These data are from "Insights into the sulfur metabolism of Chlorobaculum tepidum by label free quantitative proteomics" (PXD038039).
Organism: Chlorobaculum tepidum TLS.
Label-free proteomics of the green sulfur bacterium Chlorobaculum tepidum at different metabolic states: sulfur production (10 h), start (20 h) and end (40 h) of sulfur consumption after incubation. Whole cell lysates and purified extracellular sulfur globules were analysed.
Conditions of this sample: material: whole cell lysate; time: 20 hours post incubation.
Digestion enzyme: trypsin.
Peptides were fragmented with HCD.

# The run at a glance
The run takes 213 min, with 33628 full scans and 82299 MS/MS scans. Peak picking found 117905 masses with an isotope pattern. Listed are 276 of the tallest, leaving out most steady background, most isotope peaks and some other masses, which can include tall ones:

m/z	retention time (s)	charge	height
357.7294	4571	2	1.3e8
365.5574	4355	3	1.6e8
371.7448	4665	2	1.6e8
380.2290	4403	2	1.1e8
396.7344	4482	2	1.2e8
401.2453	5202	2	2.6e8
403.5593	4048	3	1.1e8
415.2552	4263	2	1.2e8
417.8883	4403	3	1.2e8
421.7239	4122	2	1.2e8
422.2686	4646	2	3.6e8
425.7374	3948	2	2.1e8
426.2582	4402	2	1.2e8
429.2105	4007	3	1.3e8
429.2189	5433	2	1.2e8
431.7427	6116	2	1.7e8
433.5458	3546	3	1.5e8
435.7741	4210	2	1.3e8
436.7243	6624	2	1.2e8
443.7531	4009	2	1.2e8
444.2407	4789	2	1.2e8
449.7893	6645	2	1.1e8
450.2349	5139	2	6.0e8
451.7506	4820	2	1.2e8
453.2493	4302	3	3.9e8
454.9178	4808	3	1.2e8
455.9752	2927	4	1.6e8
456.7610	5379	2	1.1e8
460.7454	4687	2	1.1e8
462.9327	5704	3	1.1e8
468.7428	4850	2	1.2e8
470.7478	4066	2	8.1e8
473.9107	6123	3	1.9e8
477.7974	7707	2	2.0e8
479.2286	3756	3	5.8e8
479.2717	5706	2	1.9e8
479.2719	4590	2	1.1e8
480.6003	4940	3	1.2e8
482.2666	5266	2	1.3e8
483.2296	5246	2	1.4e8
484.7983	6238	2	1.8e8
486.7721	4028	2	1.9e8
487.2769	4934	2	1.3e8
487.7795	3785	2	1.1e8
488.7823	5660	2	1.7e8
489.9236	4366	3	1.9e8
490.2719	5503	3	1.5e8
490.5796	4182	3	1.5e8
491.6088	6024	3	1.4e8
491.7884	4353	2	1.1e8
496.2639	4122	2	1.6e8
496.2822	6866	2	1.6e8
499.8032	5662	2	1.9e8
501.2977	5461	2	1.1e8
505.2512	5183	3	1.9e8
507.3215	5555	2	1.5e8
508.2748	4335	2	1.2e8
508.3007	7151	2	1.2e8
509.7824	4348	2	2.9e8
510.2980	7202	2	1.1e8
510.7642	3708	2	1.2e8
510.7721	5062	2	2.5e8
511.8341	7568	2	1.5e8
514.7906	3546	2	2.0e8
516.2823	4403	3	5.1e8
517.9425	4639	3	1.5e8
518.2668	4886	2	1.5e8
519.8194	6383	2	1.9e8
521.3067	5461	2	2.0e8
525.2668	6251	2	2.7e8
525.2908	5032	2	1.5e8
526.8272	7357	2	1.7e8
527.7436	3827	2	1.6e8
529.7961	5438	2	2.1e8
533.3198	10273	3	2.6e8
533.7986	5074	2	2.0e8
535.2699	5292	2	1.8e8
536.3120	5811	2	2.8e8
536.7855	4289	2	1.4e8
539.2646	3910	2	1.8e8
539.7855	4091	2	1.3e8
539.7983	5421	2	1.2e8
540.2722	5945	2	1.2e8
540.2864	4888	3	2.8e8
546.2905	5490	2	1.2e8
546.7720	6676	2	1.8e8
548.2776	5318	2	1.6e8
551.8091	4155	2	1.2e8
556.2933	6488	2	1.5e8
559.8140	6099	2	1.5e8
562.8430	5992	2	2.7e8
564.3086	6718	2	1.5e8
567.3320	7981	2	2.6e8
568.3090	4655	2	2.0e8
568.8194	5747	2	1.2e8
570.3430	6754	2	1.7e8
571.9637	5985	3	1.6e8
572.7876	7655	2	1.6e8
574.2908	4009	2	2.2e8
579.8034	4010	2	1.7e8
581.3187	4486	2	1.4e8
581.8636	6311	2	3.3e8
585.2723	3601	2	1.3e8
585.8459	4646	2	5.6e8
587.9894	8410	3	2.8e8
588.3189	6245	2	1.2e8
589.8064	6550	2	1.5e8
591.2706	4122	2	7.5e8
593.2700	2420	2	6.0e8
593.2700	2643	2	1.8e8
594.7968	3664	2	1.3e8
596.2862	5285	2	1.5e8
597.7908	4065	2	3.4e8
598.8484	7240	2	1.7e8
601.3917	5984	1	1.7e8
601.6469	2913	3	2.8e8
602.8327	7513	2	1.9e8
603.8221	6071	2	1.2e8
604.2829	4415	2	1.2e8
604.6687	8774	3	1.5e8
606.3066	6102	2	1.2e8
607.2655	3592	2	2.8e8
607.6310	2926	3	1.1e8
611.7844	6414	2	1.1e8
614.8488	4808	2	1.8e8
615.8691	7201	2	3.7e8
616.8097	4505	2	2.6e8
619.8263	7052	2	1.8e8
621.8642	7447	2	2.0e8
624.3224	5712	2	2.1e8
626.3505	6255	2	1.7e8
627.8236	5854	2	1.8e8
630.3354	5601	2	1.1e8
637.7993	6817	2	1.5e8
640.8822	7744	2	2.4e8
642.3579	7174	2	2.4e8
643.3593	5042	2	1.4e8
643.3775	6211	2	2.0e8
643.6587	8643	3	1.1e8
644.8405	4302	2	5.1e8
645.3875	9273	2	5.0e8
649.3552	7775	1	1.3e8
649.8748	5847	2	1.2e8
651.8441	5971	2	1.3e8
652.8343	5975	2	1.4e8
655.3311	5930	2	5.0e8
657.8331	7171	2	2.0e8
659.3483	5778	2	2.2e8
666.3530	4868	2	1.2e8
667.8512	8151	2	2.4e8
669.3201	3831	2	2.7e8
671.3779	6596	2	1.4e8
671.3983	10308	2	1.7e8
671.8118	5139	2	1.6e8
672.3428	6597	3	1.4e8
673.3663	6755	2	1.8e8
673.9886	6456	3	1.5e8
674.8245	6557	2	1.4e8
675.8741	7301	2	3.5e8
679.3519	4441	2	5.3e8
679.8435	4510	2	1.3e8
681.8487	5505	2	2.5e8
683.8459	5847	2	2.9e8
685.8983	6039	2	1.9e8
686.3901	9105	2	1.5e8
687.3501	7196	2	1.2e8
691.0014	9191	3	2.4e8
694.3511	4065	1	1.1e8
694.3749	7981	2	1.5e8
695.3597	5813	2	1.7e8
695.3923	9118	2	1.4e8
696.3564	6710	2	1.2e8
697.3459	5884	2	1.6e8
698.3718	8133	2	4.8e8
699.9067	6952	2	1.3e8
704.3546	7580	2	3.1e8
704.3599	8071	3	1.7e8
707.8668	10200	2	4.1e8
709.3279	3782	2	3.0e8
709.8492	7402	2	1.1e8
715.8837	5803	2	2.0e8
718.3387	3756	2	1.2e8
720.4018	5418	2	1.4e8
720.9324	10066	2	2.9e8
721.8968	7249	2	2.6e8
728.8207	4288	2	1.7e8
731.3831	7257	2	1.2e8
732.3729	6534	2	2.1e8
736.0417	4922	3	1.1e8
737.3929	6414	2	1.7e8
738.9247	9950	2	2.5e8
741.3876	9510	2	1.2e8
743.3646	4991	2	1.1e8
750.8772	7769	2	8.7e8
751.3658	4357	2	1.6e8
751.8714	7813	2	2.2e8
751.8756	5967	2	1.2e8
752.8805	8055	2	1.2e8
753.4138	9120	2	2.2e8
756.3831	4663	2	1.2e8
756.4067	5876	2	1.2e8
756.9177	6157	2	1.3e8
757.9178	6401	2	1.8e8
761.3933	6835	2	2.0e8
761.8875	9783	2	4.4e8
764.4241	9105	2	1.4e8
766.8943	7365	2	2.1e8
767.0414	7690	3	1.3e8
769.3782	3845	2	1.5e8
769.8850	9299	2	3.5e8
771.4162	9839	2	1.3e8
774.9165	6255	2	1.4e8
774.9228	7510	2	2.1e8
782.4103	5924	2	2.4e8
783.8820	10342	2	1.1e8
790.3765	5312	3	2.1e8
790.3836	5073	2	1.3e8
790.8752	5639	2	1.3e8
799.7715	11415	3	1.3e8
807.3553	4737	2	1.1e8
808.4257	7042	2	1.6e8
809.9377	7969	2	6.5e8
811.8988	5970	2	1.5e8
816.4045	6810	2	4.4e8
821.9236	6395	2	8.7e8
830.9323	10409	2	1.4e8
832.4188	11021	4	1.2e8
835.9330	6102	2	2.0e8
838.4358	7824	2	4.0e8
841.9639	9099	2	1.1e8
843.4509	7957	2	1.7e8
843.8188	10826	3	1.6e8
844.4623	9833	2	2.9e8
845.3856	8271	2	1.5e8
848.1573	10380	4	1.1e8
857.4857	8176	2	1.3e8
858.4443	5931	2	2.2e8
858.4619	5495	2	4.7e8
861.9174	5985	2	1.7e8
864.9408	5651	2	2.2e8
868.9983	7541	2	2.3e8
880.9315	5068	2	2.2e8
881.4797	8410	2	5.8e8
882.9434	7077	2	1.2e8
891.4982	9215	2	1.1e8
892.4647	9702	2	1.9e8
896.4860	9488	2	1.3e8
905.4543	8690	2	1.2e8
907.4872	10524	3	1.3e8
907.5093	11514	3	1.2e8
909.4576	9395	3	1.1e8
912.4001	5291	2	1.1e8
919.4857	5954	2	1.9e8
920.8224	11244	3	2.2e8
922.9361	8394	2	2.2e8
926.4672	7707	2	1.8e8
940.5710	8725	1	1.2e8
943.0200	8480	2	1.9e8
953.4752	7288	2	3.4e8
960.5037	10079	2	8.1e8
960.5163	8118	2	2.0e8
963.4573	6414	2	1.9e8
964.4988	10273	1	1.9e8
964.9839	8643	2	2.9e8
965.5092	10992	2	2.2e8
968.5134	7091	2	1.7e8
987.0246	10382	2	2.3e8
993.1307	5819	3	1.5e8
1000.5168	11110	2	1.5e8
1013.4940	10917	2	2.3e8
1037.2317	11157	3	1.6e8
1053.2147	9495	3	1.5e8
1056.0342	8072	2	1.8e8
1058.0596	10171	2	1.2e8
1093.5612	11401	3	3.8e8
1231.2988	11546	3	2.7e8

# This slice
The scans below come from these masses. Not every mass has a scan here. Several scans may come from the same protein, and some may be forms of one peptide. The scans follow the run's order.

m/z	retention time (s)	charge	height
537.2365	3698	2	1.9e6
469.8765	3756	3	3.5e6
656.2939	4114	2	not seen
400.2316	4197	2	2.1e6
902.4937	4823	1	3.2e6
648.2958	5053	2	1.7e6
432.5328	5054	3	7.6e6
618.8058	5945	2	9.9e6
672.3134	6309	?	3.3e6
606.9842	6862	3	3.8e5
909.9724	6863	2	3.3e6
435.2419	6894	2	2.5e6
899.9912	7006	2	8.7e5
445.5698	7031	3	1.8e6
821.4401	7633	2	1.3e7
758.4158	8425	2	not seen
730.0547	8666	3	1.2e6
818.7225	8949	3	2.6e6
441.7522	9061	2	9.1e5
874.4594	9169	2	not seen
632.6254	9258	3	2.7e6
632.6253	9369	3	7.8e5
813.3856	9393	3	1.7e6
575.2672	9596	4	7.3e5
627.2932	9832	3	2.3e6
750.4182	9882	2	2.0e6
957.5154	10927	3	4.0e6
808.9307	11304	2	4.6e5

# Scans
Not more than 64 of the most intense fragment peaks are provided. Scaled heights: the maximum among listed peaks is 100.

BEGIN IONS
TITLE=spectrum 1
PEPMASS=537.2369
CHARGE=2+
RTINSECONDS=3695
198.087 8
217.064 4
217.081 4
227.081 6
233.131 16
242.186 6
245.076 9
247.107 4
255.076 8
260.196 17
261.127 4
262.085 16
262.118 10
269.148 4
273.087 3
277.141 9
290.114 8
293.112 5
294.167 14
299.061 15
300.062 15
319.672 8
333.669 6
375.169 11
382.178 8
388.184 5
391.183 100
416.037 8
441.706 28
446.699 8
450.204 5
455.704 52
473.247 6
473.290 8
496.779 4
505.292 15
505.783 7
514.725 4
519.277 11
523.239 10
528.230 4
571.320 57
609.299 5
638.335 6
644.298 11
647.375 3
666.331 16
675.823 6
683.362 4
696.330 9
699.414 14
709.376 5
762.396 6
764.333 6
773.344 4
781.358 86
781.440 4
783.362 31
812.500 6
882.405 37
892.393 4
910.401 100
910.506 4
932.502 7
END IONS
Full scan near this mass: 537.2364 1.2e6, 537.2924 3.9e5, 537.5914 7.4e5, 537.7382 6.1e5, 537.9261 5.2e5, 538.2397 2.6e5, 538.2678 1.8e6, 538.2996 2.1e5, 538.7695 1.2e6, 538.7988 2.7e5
Peak assignments: none made
Top candidate: no peptide assigned

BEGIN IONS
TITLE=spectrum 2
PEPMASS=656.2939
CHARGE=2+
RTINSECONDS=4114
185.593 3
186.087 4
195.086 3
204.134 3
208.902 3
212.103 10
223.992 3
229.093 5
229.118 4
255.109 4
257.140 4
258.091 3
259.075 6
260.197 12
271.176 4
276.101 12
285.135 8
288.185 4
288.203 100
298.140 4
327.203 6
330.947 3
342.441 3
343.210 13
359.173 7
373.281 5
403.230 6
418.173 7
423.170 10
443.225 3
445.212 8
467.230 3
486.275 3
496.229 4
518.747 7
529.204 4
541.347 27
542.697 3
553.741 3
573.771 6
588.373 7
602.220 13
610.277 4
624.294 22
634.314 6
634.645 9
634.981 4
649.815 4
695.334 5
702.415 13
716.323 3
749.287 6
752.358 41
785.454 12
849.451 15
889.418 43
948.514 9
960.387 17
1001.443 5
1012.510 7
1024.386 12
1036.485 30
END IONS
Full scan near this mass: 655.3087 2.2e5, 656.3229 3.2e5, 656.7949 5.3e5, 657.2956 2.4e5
Peak assignments:
* 288.203 = y2
* 403.230 = y3
* 695.334 = y5
* 752.358 = y6
* 889.418 = y7
* 445.212 = y7++
* 1036.485 = y8
* 518.747 = y8++
* 276.101 = b2
* 423.170 = b3
* 1024.386 = b8
* 271.176 = y2-NH3
* 573.771 = y9-H2O++
* 212.103 = b2-CH4SO
* 258.091 = b2-H2O
* 259.075 = b2-NH3
* 359.173 = b3-CH4SO
* 496.229 = b4-CH4SO
* 960.387 = b8-CH4SO
* 624.294 = p-CH4SO++
* 195.086 = int HG
* 229.118 = int DL
* 257.140 = int FH-CO
* 285.135 = int FH
Top candidate: M(ox)QFHGYEDLR - very strong
Probably co-isolated: AGGNYM(ox)NSQLIK (2+), giving b3 186.087, y2 260.197, y3 373.281, y5 588.373, y6 702.415, y7 849.451, y8 1012.510

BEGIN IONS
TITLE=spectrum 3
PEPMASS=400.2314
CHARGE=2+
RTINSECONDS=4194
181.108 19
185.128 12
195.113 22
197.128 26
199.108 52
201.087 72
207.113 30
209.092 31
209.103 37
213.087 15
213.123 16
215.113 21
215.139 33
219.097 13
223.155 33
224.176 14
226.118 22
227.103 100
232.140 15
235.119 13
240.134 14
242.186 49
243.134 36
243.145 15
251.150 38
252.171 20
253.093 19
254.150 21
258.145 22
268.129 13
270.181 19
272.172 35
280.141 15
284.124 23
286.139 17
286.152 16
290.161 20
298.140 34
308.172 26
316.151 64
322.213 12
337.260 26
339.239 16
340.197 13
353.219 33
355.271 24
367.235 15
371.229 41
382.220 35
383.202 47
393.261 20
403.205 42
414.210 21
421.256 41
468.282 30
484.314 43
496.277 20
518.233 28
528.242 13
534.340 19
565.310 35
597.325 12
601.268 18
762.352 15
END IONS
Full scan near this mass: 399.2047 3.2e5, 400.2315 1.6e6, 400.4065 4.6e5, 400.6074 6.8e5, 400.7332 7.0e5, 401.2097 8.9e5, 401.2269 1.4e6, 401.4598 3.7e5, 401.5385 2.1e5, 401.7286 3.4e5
Peak assignments:
* 219.097 = y2
* 316.151 = y3
* 242.186 = b2
* 355.271 = b3
* 484.314 = b4
* 201.087 = y2-H2O
* 298.140 = y3-H2O
* 224.176 = b2-H2O
* 337.260 = b3-H2O
Top candidate: LKIEPEA - very strong

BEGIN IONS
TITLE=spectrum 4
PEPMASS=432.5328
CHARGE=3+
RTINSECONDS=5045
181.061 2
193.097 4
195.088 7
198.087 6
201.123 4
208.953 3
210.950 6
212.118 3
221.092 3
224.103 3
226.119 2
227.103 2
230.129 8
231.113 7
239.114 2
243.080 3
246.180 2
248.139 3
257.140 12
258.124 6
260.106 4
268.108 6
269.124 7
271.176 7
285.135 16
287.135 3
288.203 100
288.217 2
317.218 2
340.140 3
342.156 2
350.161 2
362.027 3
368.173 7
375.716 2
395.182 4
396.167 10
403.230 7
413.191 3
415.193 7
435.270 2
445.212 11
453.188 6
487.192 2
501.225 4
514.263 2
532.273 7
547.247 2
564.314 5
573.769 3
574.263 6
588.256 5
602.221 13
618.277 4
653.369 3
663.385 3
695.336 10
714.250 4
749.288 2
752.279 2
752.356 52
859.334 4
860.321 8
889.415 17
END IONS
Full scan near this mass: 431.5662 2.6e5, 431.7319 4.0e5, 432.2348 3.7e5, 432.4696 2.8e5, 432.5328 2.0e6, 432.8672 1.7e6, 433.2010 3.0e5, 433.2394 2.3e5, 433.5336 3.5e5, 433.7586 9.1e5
Against scan 2, this peptide measures about 16.00 Da lighter. Recurring here: scan 2's y2, y3, y5, y6, y7 and y7++. Moved by the same mass: that scan's b2 to 260.106.
Peak assignments:
* 288.203 = y2
* 403.230 = y3
* 532.273 = y4
* 695.336 = y5
* 752.356 = y6
* 889.415 = y7
* 445.212 = y7++
* 260.106 = b2
* 271.176 = y2-NH3
* 514.263 = y4-H2O
* 258.124 = y4-NH3++
* 368.173 = y6-NH3++
* 573.769 = y9-H2O++
* 574.263 = y9-NH3++
* 243.080 = b2-NH3
* 193.097 = int GY-CO
* 195.088 = int HG
* 221.092 = int GY
* 257.140 = int FH-CO
* 285.135 = int FH
* 342.156 = int FHG
* 413.191 = int QFH
* 487.192 = int HGYE
Top candidate: MQFHGYEDLR - very strong

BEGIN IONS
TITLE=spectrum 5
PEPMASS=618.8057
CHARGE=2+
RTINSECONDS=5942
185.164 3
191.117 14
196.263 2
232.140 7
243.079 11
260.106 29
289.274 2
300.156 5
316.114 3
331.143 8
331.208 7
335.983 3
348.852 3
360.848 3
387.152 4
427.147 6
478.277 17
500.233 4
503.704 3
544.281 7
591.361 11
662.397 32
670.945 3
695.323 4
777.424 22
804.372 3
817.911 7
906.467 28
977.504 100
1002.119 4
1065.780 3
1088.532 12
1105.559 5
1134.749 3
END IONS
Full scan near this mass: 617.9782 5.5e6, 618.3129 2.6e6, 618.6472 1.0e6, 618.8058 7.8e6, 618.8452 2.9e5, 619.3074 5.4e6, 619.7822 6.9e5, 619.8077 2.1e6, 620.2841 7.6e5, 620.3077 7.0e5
Peak assignments:
* 232.140 = y2
* 331.208 = y3
* 478.277 = y4
* 591.361 = y5
* 662.397 = y6
* 777.424 = y7
* 906.467 = y8
* 977.504 = y9
* 1105.559 = y10
* 260.106 = b2
* 331.143 = b3
* 1088.532 = y10-NH3
* 544.281 = y10-H2O++
* 243.079 = b2-NH3
* 300.156 = int DAI
* 316.114 = int AED
* 387.152 = int AEDA
Top candidate: MQAEDAIFVGR - very strong

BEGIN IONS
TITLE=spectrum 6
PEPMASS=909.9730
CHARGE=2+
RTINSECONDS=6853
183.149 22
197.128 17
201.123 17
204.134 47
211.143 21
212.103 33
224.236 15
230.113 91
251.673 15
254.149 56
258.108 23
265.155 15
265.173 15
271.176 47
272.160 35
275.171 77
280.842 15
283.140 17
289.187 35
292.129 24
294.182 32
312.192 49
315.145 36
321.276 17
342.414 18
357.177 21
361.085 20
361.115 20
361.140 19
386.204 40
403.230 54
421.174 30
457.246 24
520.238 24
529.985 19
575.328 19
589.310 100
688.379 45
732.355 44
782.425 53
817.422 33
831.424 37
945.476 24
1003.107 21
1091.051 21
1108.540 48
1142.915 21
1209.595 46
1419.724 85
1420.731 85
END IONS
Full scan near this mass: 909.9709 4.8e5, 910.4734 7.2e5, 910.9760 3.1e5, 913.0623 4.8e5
Peak assignments:
* 204.134 = y2
* 275.171 = y3
* 403.230 = y4
* 589.310 = y5
* 688.379 = y6
* 817.422 = y7
* 945.476 = y8
* 1108.540 = y9
* 1209.595 = y10
* 1419.724 = y12
* 272.160 = b3
* 386.204 = y4-NH3
* 254.149 = b3-H2O
* 294.182 = int PLT-H2O
* 312.192 = int PLT
* 357.177 = int QEV
* 421.174 = int YQE
* 520.238 = int YQEV
* 732.355 = int PLTYQE
* 1420.731 = y12 13C
Top candidate: VATQPLTYQEVWQAGK - very strong

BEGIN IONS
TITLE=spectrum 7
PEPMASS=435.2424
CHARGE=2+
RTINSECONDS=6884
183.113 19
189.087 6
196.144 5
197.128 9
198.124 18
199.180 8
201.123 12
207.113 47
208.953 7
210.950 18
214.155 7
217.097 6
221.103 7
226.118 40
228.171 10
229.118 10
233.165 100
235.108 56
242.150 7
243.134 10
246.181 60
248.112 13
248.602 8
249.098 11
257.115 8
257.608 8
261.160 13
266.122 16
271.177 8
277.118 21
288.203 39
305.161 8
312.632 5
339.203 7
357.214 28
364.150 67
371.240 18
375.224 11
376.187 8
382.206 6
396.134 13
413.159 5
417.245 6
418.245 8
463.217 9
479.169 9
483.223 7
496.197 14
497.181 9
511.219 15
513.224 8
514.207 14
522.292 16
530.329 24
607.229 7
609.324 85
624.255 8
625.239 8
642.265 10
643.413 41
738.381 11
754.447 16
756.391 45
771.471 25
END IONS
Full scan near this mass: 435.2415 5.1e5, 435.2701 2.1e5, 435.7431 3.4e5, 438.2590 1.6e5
Peak assignments:
* 246.181 = y2
* 375.224 = y3
* 522.292 = y4
* 609.324 = y5
* 756.391 = y6
* 261.160 = b2
* 228.171 = y2-H2O
* 357.214 = y3-H2O
* 738.381 = y6-H2O
* 233.165 = a2
* 364.150 = int SFE
* 376.187 = int FEV
* 463.217 = int SFEV
* 511.219 = int FSFE
Top candidate: LFSFEVK - very strong

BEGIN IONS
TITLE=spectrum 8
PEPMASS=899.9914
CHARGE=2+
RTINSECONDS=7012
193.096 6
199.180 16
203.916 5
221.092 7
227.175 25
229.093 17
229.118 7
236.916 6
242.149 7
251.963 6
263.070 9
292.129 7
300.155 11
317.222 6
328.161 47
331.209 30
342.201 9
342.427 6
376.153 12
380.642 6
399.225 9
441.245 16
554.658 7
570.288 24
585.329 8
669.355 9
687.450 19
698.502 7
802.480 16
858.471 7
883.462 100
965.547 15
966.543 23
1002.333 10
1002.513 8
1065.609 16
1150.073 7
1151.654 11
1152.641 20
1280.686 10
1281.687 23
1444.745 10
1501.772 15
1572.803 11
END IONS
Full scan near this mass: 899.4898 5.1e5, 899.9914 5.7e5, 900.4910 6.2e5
Peak assignments:
* 687.450 = y6
* 802.480 = y7
* 965.547 = y8
* 1151.654 = y10
* 1280.686 = y11
* 227.175 = b2
* 199.180 = a2
* 966.543 = y8 13C
* 1281.687 = y11 13C
Top candidate: ILAGYESVYDATVIKR as its M+1 isotope - strong

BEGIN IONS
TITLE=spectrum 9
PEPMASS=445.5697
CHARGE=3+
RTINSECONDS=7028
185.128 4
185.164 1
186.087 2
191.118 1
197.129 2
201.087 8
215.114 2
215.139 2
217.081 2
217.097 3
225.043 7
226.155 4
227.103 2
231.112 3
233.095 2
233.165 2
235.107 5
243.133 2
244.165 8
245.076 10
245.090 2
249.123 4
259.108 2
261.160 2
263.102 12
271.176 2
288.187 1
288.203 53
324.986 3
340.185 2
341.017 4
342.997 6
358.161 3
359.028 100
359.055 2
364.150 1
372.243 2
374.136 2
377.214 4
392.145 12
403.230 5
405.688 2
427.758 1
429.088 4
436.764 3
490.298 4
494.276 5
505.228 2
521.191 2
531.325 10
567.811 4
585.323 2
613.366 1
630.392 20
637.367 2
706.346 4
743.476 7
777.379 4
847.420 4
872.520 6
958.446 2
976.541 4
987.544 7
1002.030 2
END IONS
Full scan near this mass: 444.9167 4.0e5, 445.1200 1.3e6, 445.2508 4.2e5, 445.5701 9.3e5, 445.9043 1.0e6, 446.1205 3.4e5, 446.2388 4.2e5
Peak assignments:
* 288.203 = y2
* 403.230 = y3
* 531.325 = y4
* 630.392 = y5
* 743.476 = y6
* 372.243 = y6++
* 872.520 = y7
* 436.764 = y7++
* 987.544 = y8
* 494.276 = y8++
* 567.811 = y9++
* 201.087 = b2
* 271.176 = y2-NH3
* 613.366 = y5-NH3
* 427.758 = y7-H2O++
* 358.161 = int DEI
* 374.136 = int EFD-H2O
* 392.145 = int EFD
* 505.228 = int FDEI
* 521.191 = int EFDE
Top candidate: AEFDEIVKDIR - very strong

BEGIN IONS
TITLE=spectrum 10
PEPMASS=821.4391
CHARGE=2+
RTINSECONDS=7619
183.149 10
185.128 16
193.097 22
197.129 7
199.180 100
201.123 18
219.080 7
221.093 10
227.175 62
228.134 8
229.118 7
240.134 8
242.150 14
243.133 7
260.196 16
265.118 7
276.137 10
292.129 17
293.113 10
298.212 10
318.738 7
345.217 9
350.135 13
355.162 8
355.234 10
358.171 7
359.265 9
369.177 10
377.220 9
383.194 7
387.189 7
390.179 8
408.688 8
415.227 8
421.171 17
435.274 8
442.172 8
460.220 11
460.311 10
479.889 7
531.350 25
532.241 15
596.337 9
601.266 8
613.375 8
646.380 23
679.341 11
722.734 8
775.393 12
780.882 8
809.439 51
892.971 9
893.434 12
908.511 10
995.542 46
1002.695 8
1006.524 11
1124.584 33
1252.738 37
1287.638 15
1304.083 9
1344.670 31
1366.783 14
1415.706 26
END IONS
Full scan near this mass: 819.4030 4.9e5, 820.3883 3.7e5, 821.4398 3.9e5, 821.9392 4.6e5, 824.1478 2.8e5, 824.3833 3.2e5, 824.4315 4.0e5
Peak assignments:
* 260.196 = y2
* 359.265 = y3
* 460.311 = y4
* 531.350 = y5
* 646.380 = y6
* 809.439 = y7
* 908.511 = y8
* 995.542 = y9
* 1124.584 = y10
* 1287.638 = y11
* 1344.670 = y12
* 1415.706 = y13
* 227.175 = b2
* 298.212 = b3
* 355.234 = b4
* 199.180 = a2
* 185.128 = int LA
* 193.097 = int GY-CO
* 201.123 = int TV
* 221.093 = int GY
* 242.150 = int LAG
* 265.118 = int YE-CO
* 292.129 = int AGY
* 293.113 = int YE
* 350.135 = int GYE
* 387.189 = int DATV
* 421.171 = int AGYE
Top candidate: ILAGYESVYDATVIK - very strong

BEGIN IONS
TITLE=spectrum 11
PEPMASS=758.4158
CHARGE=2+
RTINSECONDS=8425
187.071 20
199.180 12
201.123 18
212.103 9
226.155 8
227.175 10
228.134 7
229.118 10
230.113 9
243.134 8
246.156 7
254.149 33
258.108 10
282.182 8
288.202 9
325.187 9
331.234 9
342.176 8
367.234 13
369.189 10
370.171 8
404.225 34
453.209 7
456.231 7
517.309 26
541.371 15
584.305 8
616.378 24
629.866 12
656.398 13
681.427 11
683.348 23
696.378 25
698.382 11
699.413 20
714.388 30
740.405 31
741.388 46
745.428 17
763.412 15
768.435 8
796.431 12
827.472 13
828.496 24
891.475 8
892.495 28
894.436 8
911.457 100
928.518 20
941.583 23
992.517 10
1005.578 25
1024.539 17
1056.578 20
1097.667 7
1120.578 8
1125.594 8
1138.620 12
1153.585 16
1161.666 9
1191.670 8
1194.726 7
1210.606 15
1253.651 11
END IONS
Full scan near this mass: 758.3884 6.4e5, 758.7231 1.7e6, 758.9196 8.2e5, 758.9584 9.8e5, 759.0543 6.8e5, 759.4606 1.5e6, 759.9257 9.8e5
Peak assignments:
* 331.234 = y3
* 541.371 = y5
* 745.428 = y7
* 892.495 = y8
* 1005.578 = y9
* 1161.666 = y11
* 629.866 = y12++
* 187.071 = b2
* 258.108 = b3
* 681.427 = y7-CH4SO
* 828.496 = y8-CH4SO
* 941.583 = y9-CH4SO
* 1097.667 = y11-CH4SO
* 1194.726 = y12-CH4SO
* 230.113 = a3
Top candidate: GEAPGVLFGM(ox)PIAIK - strong
Probably co-isolated: RPDLNSIDLEGATQM(ox)VIGTAR (3+), giving y2 246.156, b3 369.189, y4 404.225, y5 517.309, y6 616.378, b6 683.348, y7 763.412, b7 796.431, y8 891.475, b8 911.457, y9 992.517, b9 1024.539, y11 1120.578, b10 1153.585, b11 1210.606

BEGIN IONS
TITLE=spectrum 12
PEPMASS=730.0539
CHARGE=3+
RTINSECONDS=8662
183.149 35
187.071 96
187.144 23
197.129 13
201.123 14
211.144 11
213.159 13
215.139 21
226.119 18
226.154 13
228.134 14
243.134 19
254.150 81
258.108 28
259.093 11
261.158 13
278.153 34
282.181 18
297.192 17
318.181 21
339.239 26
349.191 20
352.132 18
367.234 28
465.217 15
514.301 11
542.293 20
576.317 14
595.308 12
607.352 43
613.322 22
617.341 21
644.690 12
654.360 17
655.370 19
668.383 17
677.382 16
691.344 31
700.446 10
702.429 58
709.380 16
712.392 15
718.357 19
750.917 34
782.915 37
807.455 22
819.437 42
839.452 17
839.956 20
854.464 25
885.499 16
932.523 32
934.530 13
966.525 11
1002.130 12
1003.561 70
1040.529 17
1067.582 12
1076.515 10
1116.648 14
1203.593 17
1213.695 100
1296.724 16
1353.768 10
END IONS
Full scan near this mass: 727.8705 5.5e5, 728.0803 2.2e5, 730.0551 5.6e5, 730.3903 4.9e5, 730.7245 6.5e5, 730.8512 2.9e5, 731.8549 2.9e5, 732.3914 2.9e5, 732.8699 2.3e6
Against scan 11, this peptide measures about 672.32 Da heavier. The peaks in common include scan 11's b2 and b3. Shifted by that mass: that scan's y3 to 1003.561 (y9 here), y5 to 1213.695 (y11 here).
Peak assignments:
* 278.153 = y2
* 349.191 = y3
* 576.317 = y5
* 691.344 = y6
* 819.437 = y7
* 932.523 = y8
* 1003.561 = y9
* 1116.648 = y10
* 1213.695 = y11
* 607.352 = y11++
* 709.380 = y13++
* 782.915 = y14++
* 839.452 = y15++
* 187.071 = b2
* 258.108 = b3
* 677.382 = y13-CH4SO++
* 750.917 = y14-CH4SO++
* 807.455 = y15-CH4SO++
* 226.119 = int APG
* 254.150 = int PGV
* 282.181 = int PIA
* 318.181 = int LFG
* 352.132 = int FGM(ox)
* 367.234 = int PGVL
* 465.217 = int LFGM(ox)
* 514.301 = int PGVLF
* 839.956 = y15++ 13C
Top candidate: GEAPGVLFGM(ox)PIAIKDNIAMK - very strong

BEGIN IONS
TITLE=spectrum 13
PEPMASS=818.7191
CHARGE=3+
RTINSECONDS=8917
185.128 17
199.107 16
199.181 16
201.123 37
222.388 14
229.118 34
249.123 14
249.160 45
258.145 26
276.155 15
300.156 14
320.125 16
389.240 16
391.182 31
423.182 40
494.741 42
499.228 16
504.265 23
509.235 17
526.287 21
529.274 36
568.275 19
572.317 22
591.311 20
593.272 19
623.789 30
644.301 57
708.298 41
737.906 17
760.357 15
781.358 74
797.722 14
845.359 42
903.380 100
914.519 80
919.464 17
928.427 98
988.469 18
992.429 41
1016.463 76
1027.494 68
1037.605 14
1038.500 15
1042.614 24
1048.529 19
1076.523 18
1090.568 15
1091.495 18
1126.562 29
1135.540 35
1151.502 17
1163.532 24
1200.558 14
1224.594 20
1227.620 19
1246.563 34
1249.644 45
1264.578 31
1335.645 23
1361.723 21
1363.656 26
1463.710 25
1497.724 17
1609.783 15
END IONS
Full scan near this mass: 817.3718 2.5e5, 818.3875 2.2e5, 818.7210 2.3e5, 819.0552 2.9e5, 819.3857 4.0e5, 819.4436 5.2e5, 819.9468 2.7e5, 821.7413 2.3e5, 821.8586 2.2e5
Peak assignments:
* 593.272 = y5
* 708.298 = y6
* 845.359 = y7
* 423.182 = y7++
* 992.429 = y8
* 1091.495 = y9
* 229.118 = b2
* 903.380 = b8
* 1016.463 = b9
* 1163.532 = b10
* 1264.578 = b11
* 1363.656 = b12
* 1609.783 = b14
* 529.274 = y5-CH4SO
* 644.301 = y6-CH4SO
* 781.358 = y7-CH4SO
* 391.182 = y7-CH4SO++
* 928.427 = y8-CH4SO
* 1027.494 = y9-CH4SO
* 1126.562 = y10-CH4SO
* 1246.563 = b11-H2O
* 623.789 = b11-H2O++
* 201.123 = a2
* 988.469 = a9
* 1135.540 = a10
* 1335.645 = a12
* 499.228 = int VFHD
Top candidate: IDSSRDDNIFTVVFHDEAM(ox)AR - very strong

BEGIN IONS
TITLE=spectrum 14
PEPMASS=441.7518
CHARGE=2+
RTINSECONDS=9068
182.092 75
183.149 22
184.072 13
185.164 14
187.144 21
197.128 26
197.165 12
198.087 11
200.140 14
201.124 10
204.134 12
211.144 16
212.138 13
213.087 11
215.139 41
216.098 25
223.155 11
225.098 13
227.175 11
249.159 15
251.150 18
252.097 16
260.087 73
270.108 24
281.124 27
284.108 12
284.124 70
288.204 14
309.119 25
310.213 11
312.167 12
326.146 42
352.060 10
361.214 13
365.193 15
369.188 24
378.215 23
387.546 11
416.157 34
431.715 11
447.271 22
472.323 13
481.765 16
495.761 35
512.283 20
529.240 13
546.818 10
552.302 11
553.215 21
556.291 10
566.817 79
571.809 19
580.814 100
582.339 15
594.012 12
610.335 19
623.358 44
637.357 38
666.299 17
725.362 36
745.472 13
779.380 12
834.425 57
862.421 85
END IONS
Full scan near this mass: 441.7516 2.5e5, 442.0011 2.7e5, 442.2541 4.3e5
Peak assignments: none made
Top candidate: no confident match

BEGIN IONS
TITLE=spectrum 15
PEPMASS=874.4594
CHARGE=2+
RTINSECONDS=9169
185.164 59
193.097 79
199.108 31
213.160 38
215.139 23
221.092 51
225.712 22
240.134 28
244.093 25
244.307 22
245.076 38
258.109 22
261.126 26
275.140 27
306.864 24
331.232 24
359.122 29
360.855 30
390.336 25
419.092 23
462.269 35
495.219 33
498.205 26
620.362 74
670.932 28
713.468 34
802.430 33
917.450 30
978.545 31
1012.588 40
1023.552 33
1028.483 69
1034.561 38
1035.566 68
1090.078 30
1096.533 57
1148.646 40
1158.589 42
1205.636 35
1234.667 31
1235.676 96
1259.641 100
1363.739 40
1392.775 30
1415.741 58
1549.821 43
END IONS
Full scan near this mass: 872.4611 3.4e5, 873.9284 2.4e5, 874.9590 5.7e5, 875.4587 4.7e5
Peak assignments:
* 978.545 = y8
* 1035.566 = y9
* 1148.646 = y10
* 1235.676 = y11
* 1363.739 = y12
* 1549.821 = y13
* 199.108 = b2
Top candidate: TPWQSLGAQ(deam)LYVEVR - moderate

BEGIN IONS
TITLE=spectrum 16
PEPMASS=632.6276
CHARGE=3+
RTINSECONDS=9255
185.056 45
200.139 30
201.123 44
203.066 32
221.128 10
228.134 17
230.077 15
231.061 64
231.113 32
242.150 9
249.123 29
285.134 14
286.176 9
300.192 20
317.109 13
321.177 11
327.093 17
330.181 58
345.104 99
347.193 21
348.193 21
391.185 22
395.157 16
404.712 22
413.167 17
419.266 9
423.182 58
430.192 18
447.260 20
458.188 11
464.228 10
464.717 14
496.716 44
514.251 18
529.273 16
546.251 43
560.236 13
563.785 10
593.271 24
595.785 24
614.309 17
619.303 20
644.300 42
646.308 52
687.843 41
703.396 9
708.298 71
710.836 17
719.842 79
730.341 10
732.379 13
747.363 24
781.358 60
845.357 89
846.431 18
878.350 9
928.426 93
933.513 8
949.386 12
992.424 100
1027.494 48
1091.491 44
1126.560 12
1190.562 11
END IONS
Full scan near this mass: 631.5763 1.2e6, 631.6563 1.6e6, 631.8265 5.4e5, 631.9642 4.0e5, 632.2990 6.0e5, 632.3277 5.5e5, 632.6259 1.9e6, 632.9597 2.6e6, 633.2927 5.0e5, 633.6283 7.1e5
Compared with scan 13, this peptide measures about 558.27 Da lighter. Shared peaks include that scan's y5, y6, y7, y7++, y8 and y9. Shifted by that mass: that scan's b8 to 345.104 (b3 here), b9 to 458.188 (b4 here).
Peak assignments:
* 464.228 = y4
* 593.271 = y5
* 708.298 = y6
* 845.357 = y7
* 423.182 = y7++
* 992.424 = y8
* 496.716 = y8++
* 1091.491 = y9
* 546.251 = y9++
* 1190.562 = y10
* 595.785 = y10++
* 646.308 = y11++
* 719.842 = y12++
* 231.061 = b2
* 345.104 = b3
* 458.188 = b4
* 529.273 = y5-CH4SO
* 644.300 = y6-CH4SO
* 781.358 = y7-CH4SO
* 391.185 = y7-CH4SO++
* 928.426 = y8-CH4SO
* 464.717 = y8-CH4SO++
* 1027.494 = y9-CH4SO
* 514.251 = y9-CH4SO++
* 1126.560 = y10-CH4SO
* 563.785 = y10-CH4SO++
* 614.309 = y11-CH4SO++
* 687.843 = y12-CH4SO++
* 710.836 = y12-H2O++
* 327.093 = b3-H2O
* 203.066 = a2
* 317.109 = a3
* 430.192 = a4
* 200.139 = int NI-CO
* 201.123 = int TV
* 221.128 = int FT-CO
* 228.134 = int NI
* 230.077 = int DN
* 231.113 = int FT-H2O
* 249.123 = int FT
* 285.134 = int FH
* 300.192 = int TVV
* 330.181 = int FTV-H2O
* 348.193 = int FTV
* 447.260 = int FTVV
Top candidate: DDNIFTVVFHDEAM(ox)AR - very strong

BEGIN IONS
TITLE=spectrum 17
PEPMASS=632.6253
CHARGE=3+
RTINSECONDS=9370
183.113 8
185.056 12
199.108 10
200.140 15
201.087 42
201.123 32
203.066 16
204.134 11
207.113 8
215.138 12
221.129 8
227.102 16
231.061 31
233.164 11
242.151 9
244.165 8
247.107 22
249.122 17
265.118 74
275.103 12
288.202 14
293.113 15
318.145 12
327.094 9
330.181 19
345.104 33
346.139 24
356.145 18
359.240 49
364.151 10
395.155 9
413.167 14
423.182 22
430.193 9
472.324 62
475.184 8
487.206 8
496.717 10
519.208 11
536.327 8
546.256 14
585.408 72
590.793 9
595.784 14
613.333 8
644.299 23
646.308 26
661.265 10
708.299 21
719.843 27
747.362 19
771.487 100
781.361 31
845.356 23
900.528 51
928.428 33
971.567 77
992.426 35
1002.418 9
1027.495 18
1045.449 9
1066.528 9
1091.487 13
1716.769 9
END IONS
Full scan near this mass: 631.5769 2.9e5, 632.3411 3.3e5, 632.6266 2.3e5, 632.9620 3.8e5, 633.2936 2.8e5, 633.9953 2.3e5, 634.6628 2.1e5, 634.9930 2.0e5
The same precursor as scan 16, but 2 min later. Recurring here: scan 16's y7++, y8, y8++, y9, y9++, y10++, y11++ and y12++.
Peak assignments:
* 708.299 = y6
* 845.356 = y7
* 423.182 = y7++
* 992.426 = y8
* 496.717 = y8++
* 1091.487 = y9
* 546.256 = y9++
* 595.784 = y10++
* 646.308 = y11++
* 719.843 = y12++
* 231.061 = b2
* 345.104 = b3
* 644.299 = y6-CH4SO
* 346.139 = y6-NH3++
* 781.361 = y7-CH4SO
* 928.428 = y8-CH4SO
* 1027.495 = y9-CH4SO
* 327.094 = b3-H2O
* 203.066 = a2
Top candidate: DDNIFTVVFHDEAM(ox)AR - very strong
Probably co-isolated: EYAEWLIALR (2+), giving y2 288.202, b2 293.113, y3 359.240, b3 364.151, y4 472.324, y5 585.408, y6 771.487, y7 900.528, y8 971.567

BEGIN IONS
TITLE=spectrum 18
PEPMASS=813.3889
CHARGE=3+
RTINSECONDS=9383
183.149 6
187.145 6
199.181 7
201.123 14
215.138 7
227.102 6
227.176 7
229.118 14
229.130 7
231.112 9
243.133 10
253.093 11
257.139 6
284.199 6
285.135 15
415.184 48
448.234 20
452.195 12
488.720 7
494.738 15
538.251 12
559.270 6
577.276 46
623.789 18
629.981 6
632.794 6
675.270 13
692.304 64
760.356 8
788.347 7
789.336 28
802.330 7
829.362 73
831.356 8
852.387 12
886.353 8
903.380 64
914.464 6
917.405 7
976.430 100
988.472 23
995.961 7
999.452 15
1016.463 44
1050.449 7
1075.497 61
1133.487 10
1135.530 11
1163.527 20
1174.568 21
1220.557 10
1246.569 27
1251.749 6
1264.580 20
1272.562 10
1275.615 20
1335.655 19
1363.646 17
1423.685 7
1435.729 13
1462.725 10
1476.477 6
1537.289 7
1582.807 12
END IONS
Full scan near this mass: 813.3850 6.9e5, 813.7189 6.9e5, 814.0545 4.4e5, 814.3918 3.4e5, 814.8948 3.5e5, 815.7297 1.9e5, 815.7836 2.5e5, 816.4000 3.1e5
Compared with scan 13, this peptide measures about 15.99 Da lighter. Shared peaks include that scan's b2, b8, b9, b10, b11 and b12. Shifted by that mass, divided by the ion's charge: that scan's y5 to 577.276, y6 to 692.304, y7 to 829.362, y7++ to 415.184, y8 to 976.430.
Peak assignments:
* 448.234 = y4
* 577.276 = y5
* 692.304 = y6
* 829.362 = y7
* 415.184 = y7++
* 976.430 = y8
* 488.720 = y8++
* 1075.497 = y9
* 538.251 = y9++
* 1174.568 = y10
* 1275.615 = y11
* 229.118 = b2
* 789.336 = b7
* 903.380 = b8
* 452.195 = b8++
* 1016.463 = b9
* 1163.527 = b10
* 1264.580 = b11
* 632.794 = b11++
* 1363.646 = b12
* 1462.725 = b13
* 995.961 = b17++
* 229.130 = y2-NH3
* 559.270 = y5-H2O
* 675.270 = y6-NH3
* 886.353 = b8-NH3
* 1246.569 = b11-H2O
* 623.789 = b11-H2O++
* 201.123 = a2
* 988.472 = a9
* 1135.530 = a10
* 1335.655 = a12
* 253.093 = int HD
* 257.139 = int FH-CO
* 285.135 = int FH
Top candidate: IDSSRDDNIFTVVFHDEAMAR - very strong

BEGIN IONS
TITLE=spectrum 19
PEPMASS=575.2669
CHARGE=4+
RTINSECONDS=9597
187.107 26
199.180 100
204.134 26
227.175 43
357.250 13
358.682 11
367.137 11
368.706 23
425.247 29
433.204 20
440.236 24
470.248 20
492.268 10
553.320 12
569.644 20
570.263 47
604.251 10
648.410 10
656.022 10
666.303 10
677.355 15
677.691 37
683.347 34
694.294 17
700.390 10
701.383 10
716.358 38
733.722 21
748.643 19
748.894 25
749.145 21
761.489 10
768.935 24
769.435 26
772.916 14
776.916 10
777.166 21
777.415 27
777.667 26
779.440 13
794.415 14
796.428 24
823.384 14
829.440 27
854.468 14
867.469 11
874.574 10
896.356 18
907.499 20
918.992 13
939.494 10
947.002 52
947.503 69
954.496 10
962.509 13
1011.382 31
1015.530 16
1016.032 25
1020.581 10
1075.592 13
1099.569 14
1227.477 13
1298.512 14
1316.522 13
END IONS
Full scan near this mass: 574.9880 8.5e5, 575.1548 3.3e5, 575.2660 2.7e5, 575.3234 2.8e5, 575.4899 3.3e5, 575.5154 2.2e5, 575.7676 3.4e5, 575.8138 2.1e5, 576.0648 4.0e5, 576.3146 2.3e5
Peak assignments:
* 204.134 = y2
* 433.204 = y4
* 570.263 = y5
* 683.347 = y6
* 796.428 = y7
* 867.469 = y8
* 954.496 = y9
* 823.384 = y14++
* 187.107 = b2
Top candidate: SVDGFFHYEDFSALLHNDGK - very strong
Probably co-isolated: AVYPGTDWHPAMVLIYKPLK (4+), giving y3 357.250, y5 648.410, y6 761.489, y7 874.574

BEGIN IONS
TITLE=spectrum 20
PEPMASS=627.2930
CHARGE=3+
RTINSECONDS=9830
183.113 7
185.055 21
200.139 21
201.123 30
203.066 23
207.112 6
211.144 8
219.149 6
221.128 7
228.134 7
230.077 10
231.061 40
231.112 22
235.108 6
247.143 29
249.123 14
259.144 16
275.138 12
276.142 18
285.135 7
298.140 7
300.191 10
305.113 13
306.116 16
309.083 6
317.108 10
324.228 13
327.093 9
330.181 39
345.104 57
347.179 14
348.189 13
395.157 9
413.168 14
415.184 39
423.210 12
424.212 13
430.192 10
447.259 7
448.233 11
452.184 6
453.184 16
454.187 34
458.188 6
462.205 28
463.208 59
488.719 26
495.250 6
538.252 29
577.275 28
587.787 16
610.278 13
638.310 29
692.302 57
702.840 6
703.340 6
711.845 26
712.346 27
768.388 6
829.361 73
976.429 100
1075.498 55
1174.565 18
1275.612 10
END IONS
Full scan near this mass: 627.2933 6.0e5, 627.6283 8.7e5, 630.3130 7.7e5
Compared with scan 17, the neutral mass is about 16.00 Da lighter. Shared peaks include scan 17's b2 and b3. Moved by the same mass, divided by the ion's charge: that scan's y6 to 692.302, y7 to 829.361, y7++ to 415.184, y8 to 976.429, y8++ to 488.719.
Peak assignments:
* 448.233 = y4
* 577.275 = y5
* 692.302 = y6
* 829.361 = y7
* 415.184 = y7++
* 976.429 = y8
* 488.719 = y8++
* 1075.498 = y9
* 538.252 = y9++
* 1174.565 = y10
* 587.787 = y10++
* 1275.612 = y11
* 638.310 = y11++
* 711.845 = y12++
* 768.388 = y13++
* 231.061 = b2
* 345.104 = b3
* 458.188 = b4
* 702.840 = y12-H2O++
* 327.093 = b3-H2O
* 203.066 = a2
* 317.108 = a3
* 430.192 = a4
* 183.113 = int TV-H2O
* 200.139 = int NI-CO
* 201.123 = int TV
* 219.149 = int VF-CO
* 221.128 = int FT-CO
* 228.134 = int NI
* 230.077 = int DN
* 231.112 = int FT-H2O
* 247.143 = int VF
* 249.123 = int FT
* 285.135 = int FH
* 300.191 = int TVV
* 330.181 = int FTV-H2O
* 348.189 = int FTV
* 447.259 = int FTVV
* 703.340 = y12-H2O++ 13C
* 712.346 = y12++ 13C
Top candidate: DDNIFTVVFHDEAMAR - very strong

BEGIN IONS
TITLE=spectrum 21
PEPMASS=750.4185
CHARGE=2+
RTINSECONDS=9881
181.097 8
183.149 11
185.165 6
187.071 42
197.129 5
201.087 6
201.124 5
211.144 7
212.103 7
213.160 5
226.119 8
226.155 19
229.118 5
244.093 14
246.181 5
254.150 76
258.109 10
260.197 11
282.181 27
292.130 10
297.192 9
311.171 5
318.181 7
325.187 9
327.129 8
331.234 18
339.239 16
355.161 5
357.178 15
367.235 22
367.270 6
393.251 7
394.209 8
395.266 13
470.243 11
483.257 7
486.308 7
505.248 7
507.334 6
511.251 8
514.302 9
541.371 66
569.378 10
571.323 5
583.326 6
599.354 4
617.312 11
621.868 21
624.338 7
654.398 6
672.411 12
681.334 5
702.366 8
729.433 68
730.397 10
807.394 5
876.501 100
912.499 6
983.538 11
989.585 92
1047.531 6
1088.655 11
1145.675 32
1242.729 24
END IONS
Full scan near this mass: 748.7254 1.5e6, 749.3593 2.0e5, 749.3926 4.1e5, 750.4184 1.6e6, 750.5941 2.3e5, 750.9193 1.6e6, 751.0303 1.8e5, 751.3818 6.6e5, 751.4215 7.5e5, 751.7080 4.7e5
Compared with scan 11, the neutral mass is about 15.99 Da lighter. Recurring here: that scan's b2, b3, y3 and y5. Shifted by that mass, divided by the ion's charge: that scan's y7 to 729.433, y8 to 876.501, y9 to 989.585, y11 to 1145.675, y12++ to 621.868.
Peak assignments:
* 260.197 = y2
* 331.234 = y3
* 541.371 = y5
* 672.411 = y6
* 729.433 = y7
* 876.501 = y8
* 989.585 = y9
* 1088.655 = y10
* 1145.675 = y11
* 1242.729 = y12
* 621.868 = y12++
* 187.071 = b2
* 258.109 = b3
* 355.161 = b4
* 511.251 = b6
* 624.338 = b7
* 483.257 = a6
* 183.149 = int PI-CO
* 185.165 = int VL-CO
* 201.087 = int EA
* 211.144 = int PI
* 213.160 = int VL
* 226.119 = int APG
* 254.150 = int PGV
* 282.181 = int PIA
* 318.181 = int LFG
* 325.187 = int APGV
* 367.235 = int PGVL
* 395.266 = int PIAI
* 514.302 = int PGVLF
* 571.323 = int PGVLFG
Top candidate: GEAPGVLFGMPIAIK - very strong

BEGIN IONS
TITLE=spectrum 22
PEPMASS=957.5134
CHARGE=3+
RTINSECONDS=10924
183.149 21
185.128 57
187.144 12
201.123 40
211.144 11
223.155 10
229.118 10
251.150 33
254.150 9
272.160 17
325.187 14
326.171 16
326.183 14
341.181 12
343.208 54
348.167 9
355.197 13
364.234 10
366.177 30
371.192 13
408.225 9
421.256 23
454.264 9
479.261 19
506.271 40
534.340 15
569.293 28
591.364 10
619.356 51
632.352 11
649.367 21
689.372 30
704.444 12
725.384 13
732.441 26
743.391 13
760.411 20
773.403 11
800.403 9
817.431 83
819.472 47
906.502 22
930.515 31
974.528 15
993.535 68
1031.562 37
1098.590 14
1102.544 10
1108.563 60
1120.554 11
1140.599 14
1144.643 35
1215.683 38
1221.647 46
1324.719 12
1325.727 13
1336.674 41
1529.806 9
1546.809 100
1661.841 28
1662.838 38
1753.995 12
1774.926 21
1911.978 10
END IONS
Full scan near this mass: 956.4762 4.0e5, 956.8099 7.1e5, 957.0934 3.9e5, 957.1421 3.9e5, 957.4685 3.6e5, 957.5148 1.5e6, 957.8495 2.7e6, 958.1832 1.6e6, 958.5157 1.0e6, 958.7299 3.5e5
Peak assignments:
* 343.208 = y3
* 506.271 = y4
* 619.356 = y5
* 732.441 = y6
* 819.472 = y7
* 906.502 = y8
* 993.535 = y9
* 1108.563 = y10
* 1221.647 = y11
* 1336.674 = y12
* 725.384 = y13++
* 1546.809 = y14
* 1661.841 = y15
* 1774.926 = y16
* 1911.978 = y17
* 185.128 = b2
* 272.160 = b3
* 1324.719 = b13
* 326.183 = y3-NH3
* 254.150 = b3-H2O
* 341.181 = b4-H2O
* 183.149 = int PI-CO
* 201.123 = int SI
* 211.144 = int PI
* 223.155 = int IH-CO
* 229.118 = int LD
* 251.150 = int IH
* 326.171 = int LDP
* 364.234 = int IIH
* 366.177 = int HLD
* 421.256 = int GIIH
* 479.261 = int IHLD
* 1325.727 = b13 13C
* 1662.838 = y15 13C
Top candidate: LASSFGIGIIHLDPIDIDSSSILYPAR - very strong

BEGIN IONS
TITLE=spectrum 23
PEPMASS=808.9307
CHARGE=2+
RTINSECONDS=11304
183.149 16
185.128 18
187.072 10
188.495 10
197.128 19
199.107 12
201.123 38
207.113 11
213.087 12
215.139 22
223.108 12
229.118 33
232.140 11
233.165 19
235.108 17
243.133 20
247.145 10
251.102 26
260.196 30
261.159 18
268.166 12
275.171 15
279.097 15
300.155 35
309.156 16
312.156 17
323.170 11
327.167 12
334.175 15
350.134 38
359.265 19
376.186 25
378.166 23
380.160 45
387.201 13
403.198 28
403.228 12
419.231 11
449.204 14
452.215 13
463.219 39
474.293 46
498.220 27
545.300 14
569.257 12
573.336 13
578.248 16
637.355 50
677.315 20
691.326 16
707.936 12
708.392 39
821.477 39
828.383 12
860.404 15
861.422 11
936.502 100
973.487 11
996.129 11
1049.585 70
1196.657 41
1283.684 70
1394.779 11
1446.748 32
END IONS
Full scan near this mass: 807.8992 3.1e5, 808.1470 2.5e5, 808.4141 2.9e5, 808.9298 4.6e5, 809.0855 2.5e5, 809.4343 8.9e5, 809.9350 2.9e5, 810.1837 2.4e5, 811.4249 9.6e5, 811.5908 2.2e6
Peak assignments:
* 260.196 = y2
* 359.265 = y3
* 474.293 = y4
* 637.355 = y5
* 708.392 = y6
* 821.477 = y7
* 936.502 = y8
* 1049.585 = y9
* 1196.657 = y10
* 1283.684 = y11
* 1446.748 = y12
* 334.175 = b3
* 403.198 = b4-H2O
* 300.155 = int DLA
* 350.134 = int AYD
* 376.186 = int FLD
* 378.166 = int YDV
* 449.204 = int AYDV
* 463.219 = int SFLD
Top candidate: AVYSFLDLAYDVLK - very strong

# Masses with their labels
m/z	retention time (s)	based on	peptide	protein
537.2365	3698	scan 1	no label	-
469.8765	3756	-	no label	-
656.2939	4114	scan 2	M(ox)QFHGYEDLR	gatA
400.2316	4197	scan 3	LKIEPEA	HTH HARE-type domain-containing protein (Q8KCL6)
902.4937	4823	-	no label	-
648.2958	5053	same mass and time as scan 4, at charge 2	MQFHGYEDLR	gatA
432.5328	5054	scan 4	MQFHGYEDLR	gatA
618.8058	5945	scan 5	MQAEDAIFVGR	gatA
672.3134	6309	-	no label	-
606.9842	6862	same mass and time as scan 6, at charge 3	VATQPLTYQEVWQAGK	HTH HARE-type domain-containing protein (Q8KCL6)
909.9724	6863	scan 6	VATQPLTYQEVWQAGK	HTH HARE-type domain-containing protein (Q8KCL6)
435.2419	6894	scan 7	LFSFEVK	HTH HARE-type domain-containing protein (Q8KCL6)
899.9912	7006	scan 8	ILAGYESVYDATVIKR as its M+1 isotope	gatA
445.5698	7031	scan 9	AEFDEIVKDIR	HTH HARE-type domain-containing protein (Q8KCL6)
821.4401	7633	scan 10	ILAGYESVYDATVIK	gatA
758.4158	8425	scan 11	GEAPGVLFGM(ox)PIAIK	gatA
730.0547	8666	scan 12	GEAPGVLFGM(ox)PIAIKDNIAMK	gatA
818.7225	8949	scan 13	IDSSRDDNIFTVVFHDEAM(ox)AR	gatA
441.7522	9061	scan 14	no label	-
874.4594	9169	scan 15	TPWQSLGAQ(deam)LYVEVR (uncertain)	HTH HARE-type domain-containing protein (Q8KCL6), if the peptide is right
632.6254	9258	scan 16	DDNIFTVVFHDEAM(ox)AR	gatA
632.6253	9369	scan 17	DDNIFTVVFHDEAM(ox)AR	gatA
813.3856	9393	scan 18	IDSSRDDNIFTVVFHDEAMAR	gatA
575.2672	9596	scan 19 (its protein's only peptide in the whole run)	SVDGFFHYEDFSALLHNDGK	Uncharacterized protein (Q8KD19) (rests on one peptide)
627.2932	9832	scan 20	DDNIFTVVFHDEAMAR	gatA
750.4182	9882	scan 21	GEAPGVLFGMPIAIK	gatA
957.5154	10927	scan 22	LASSFGIGIIHLDPIDIDSSSILYPAR	HTH HARE-type domain-containing protein (Q8KCL6)
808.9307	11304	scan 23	AVYSFLDLAYDVLK	HTH HARE-type domain-containing protein (Q8KCL6)

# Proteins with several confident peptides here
- Scans 2, 4, 5, 8, 10, 11, 12, 13, 16, 17, 18, 20 and 21: 8 peptides of Glutamyl-tRNA(Gln) amidotransferase subunit A (gatA, Q8KFQ4). These scans cover residues 1-10, 31-51, 62-82 and 92-118 of its 481 residues.
- Scans 3, 6, 7, 9, 22 and 23: 6 peptides of HTH HARE-type domain-containing protein (CT1399, Q8KCL6). These scans cover residues 2-31, 183-189, 234-260, 299-309 and 316-322 of its 322 residues. Scan 15 may belong here too.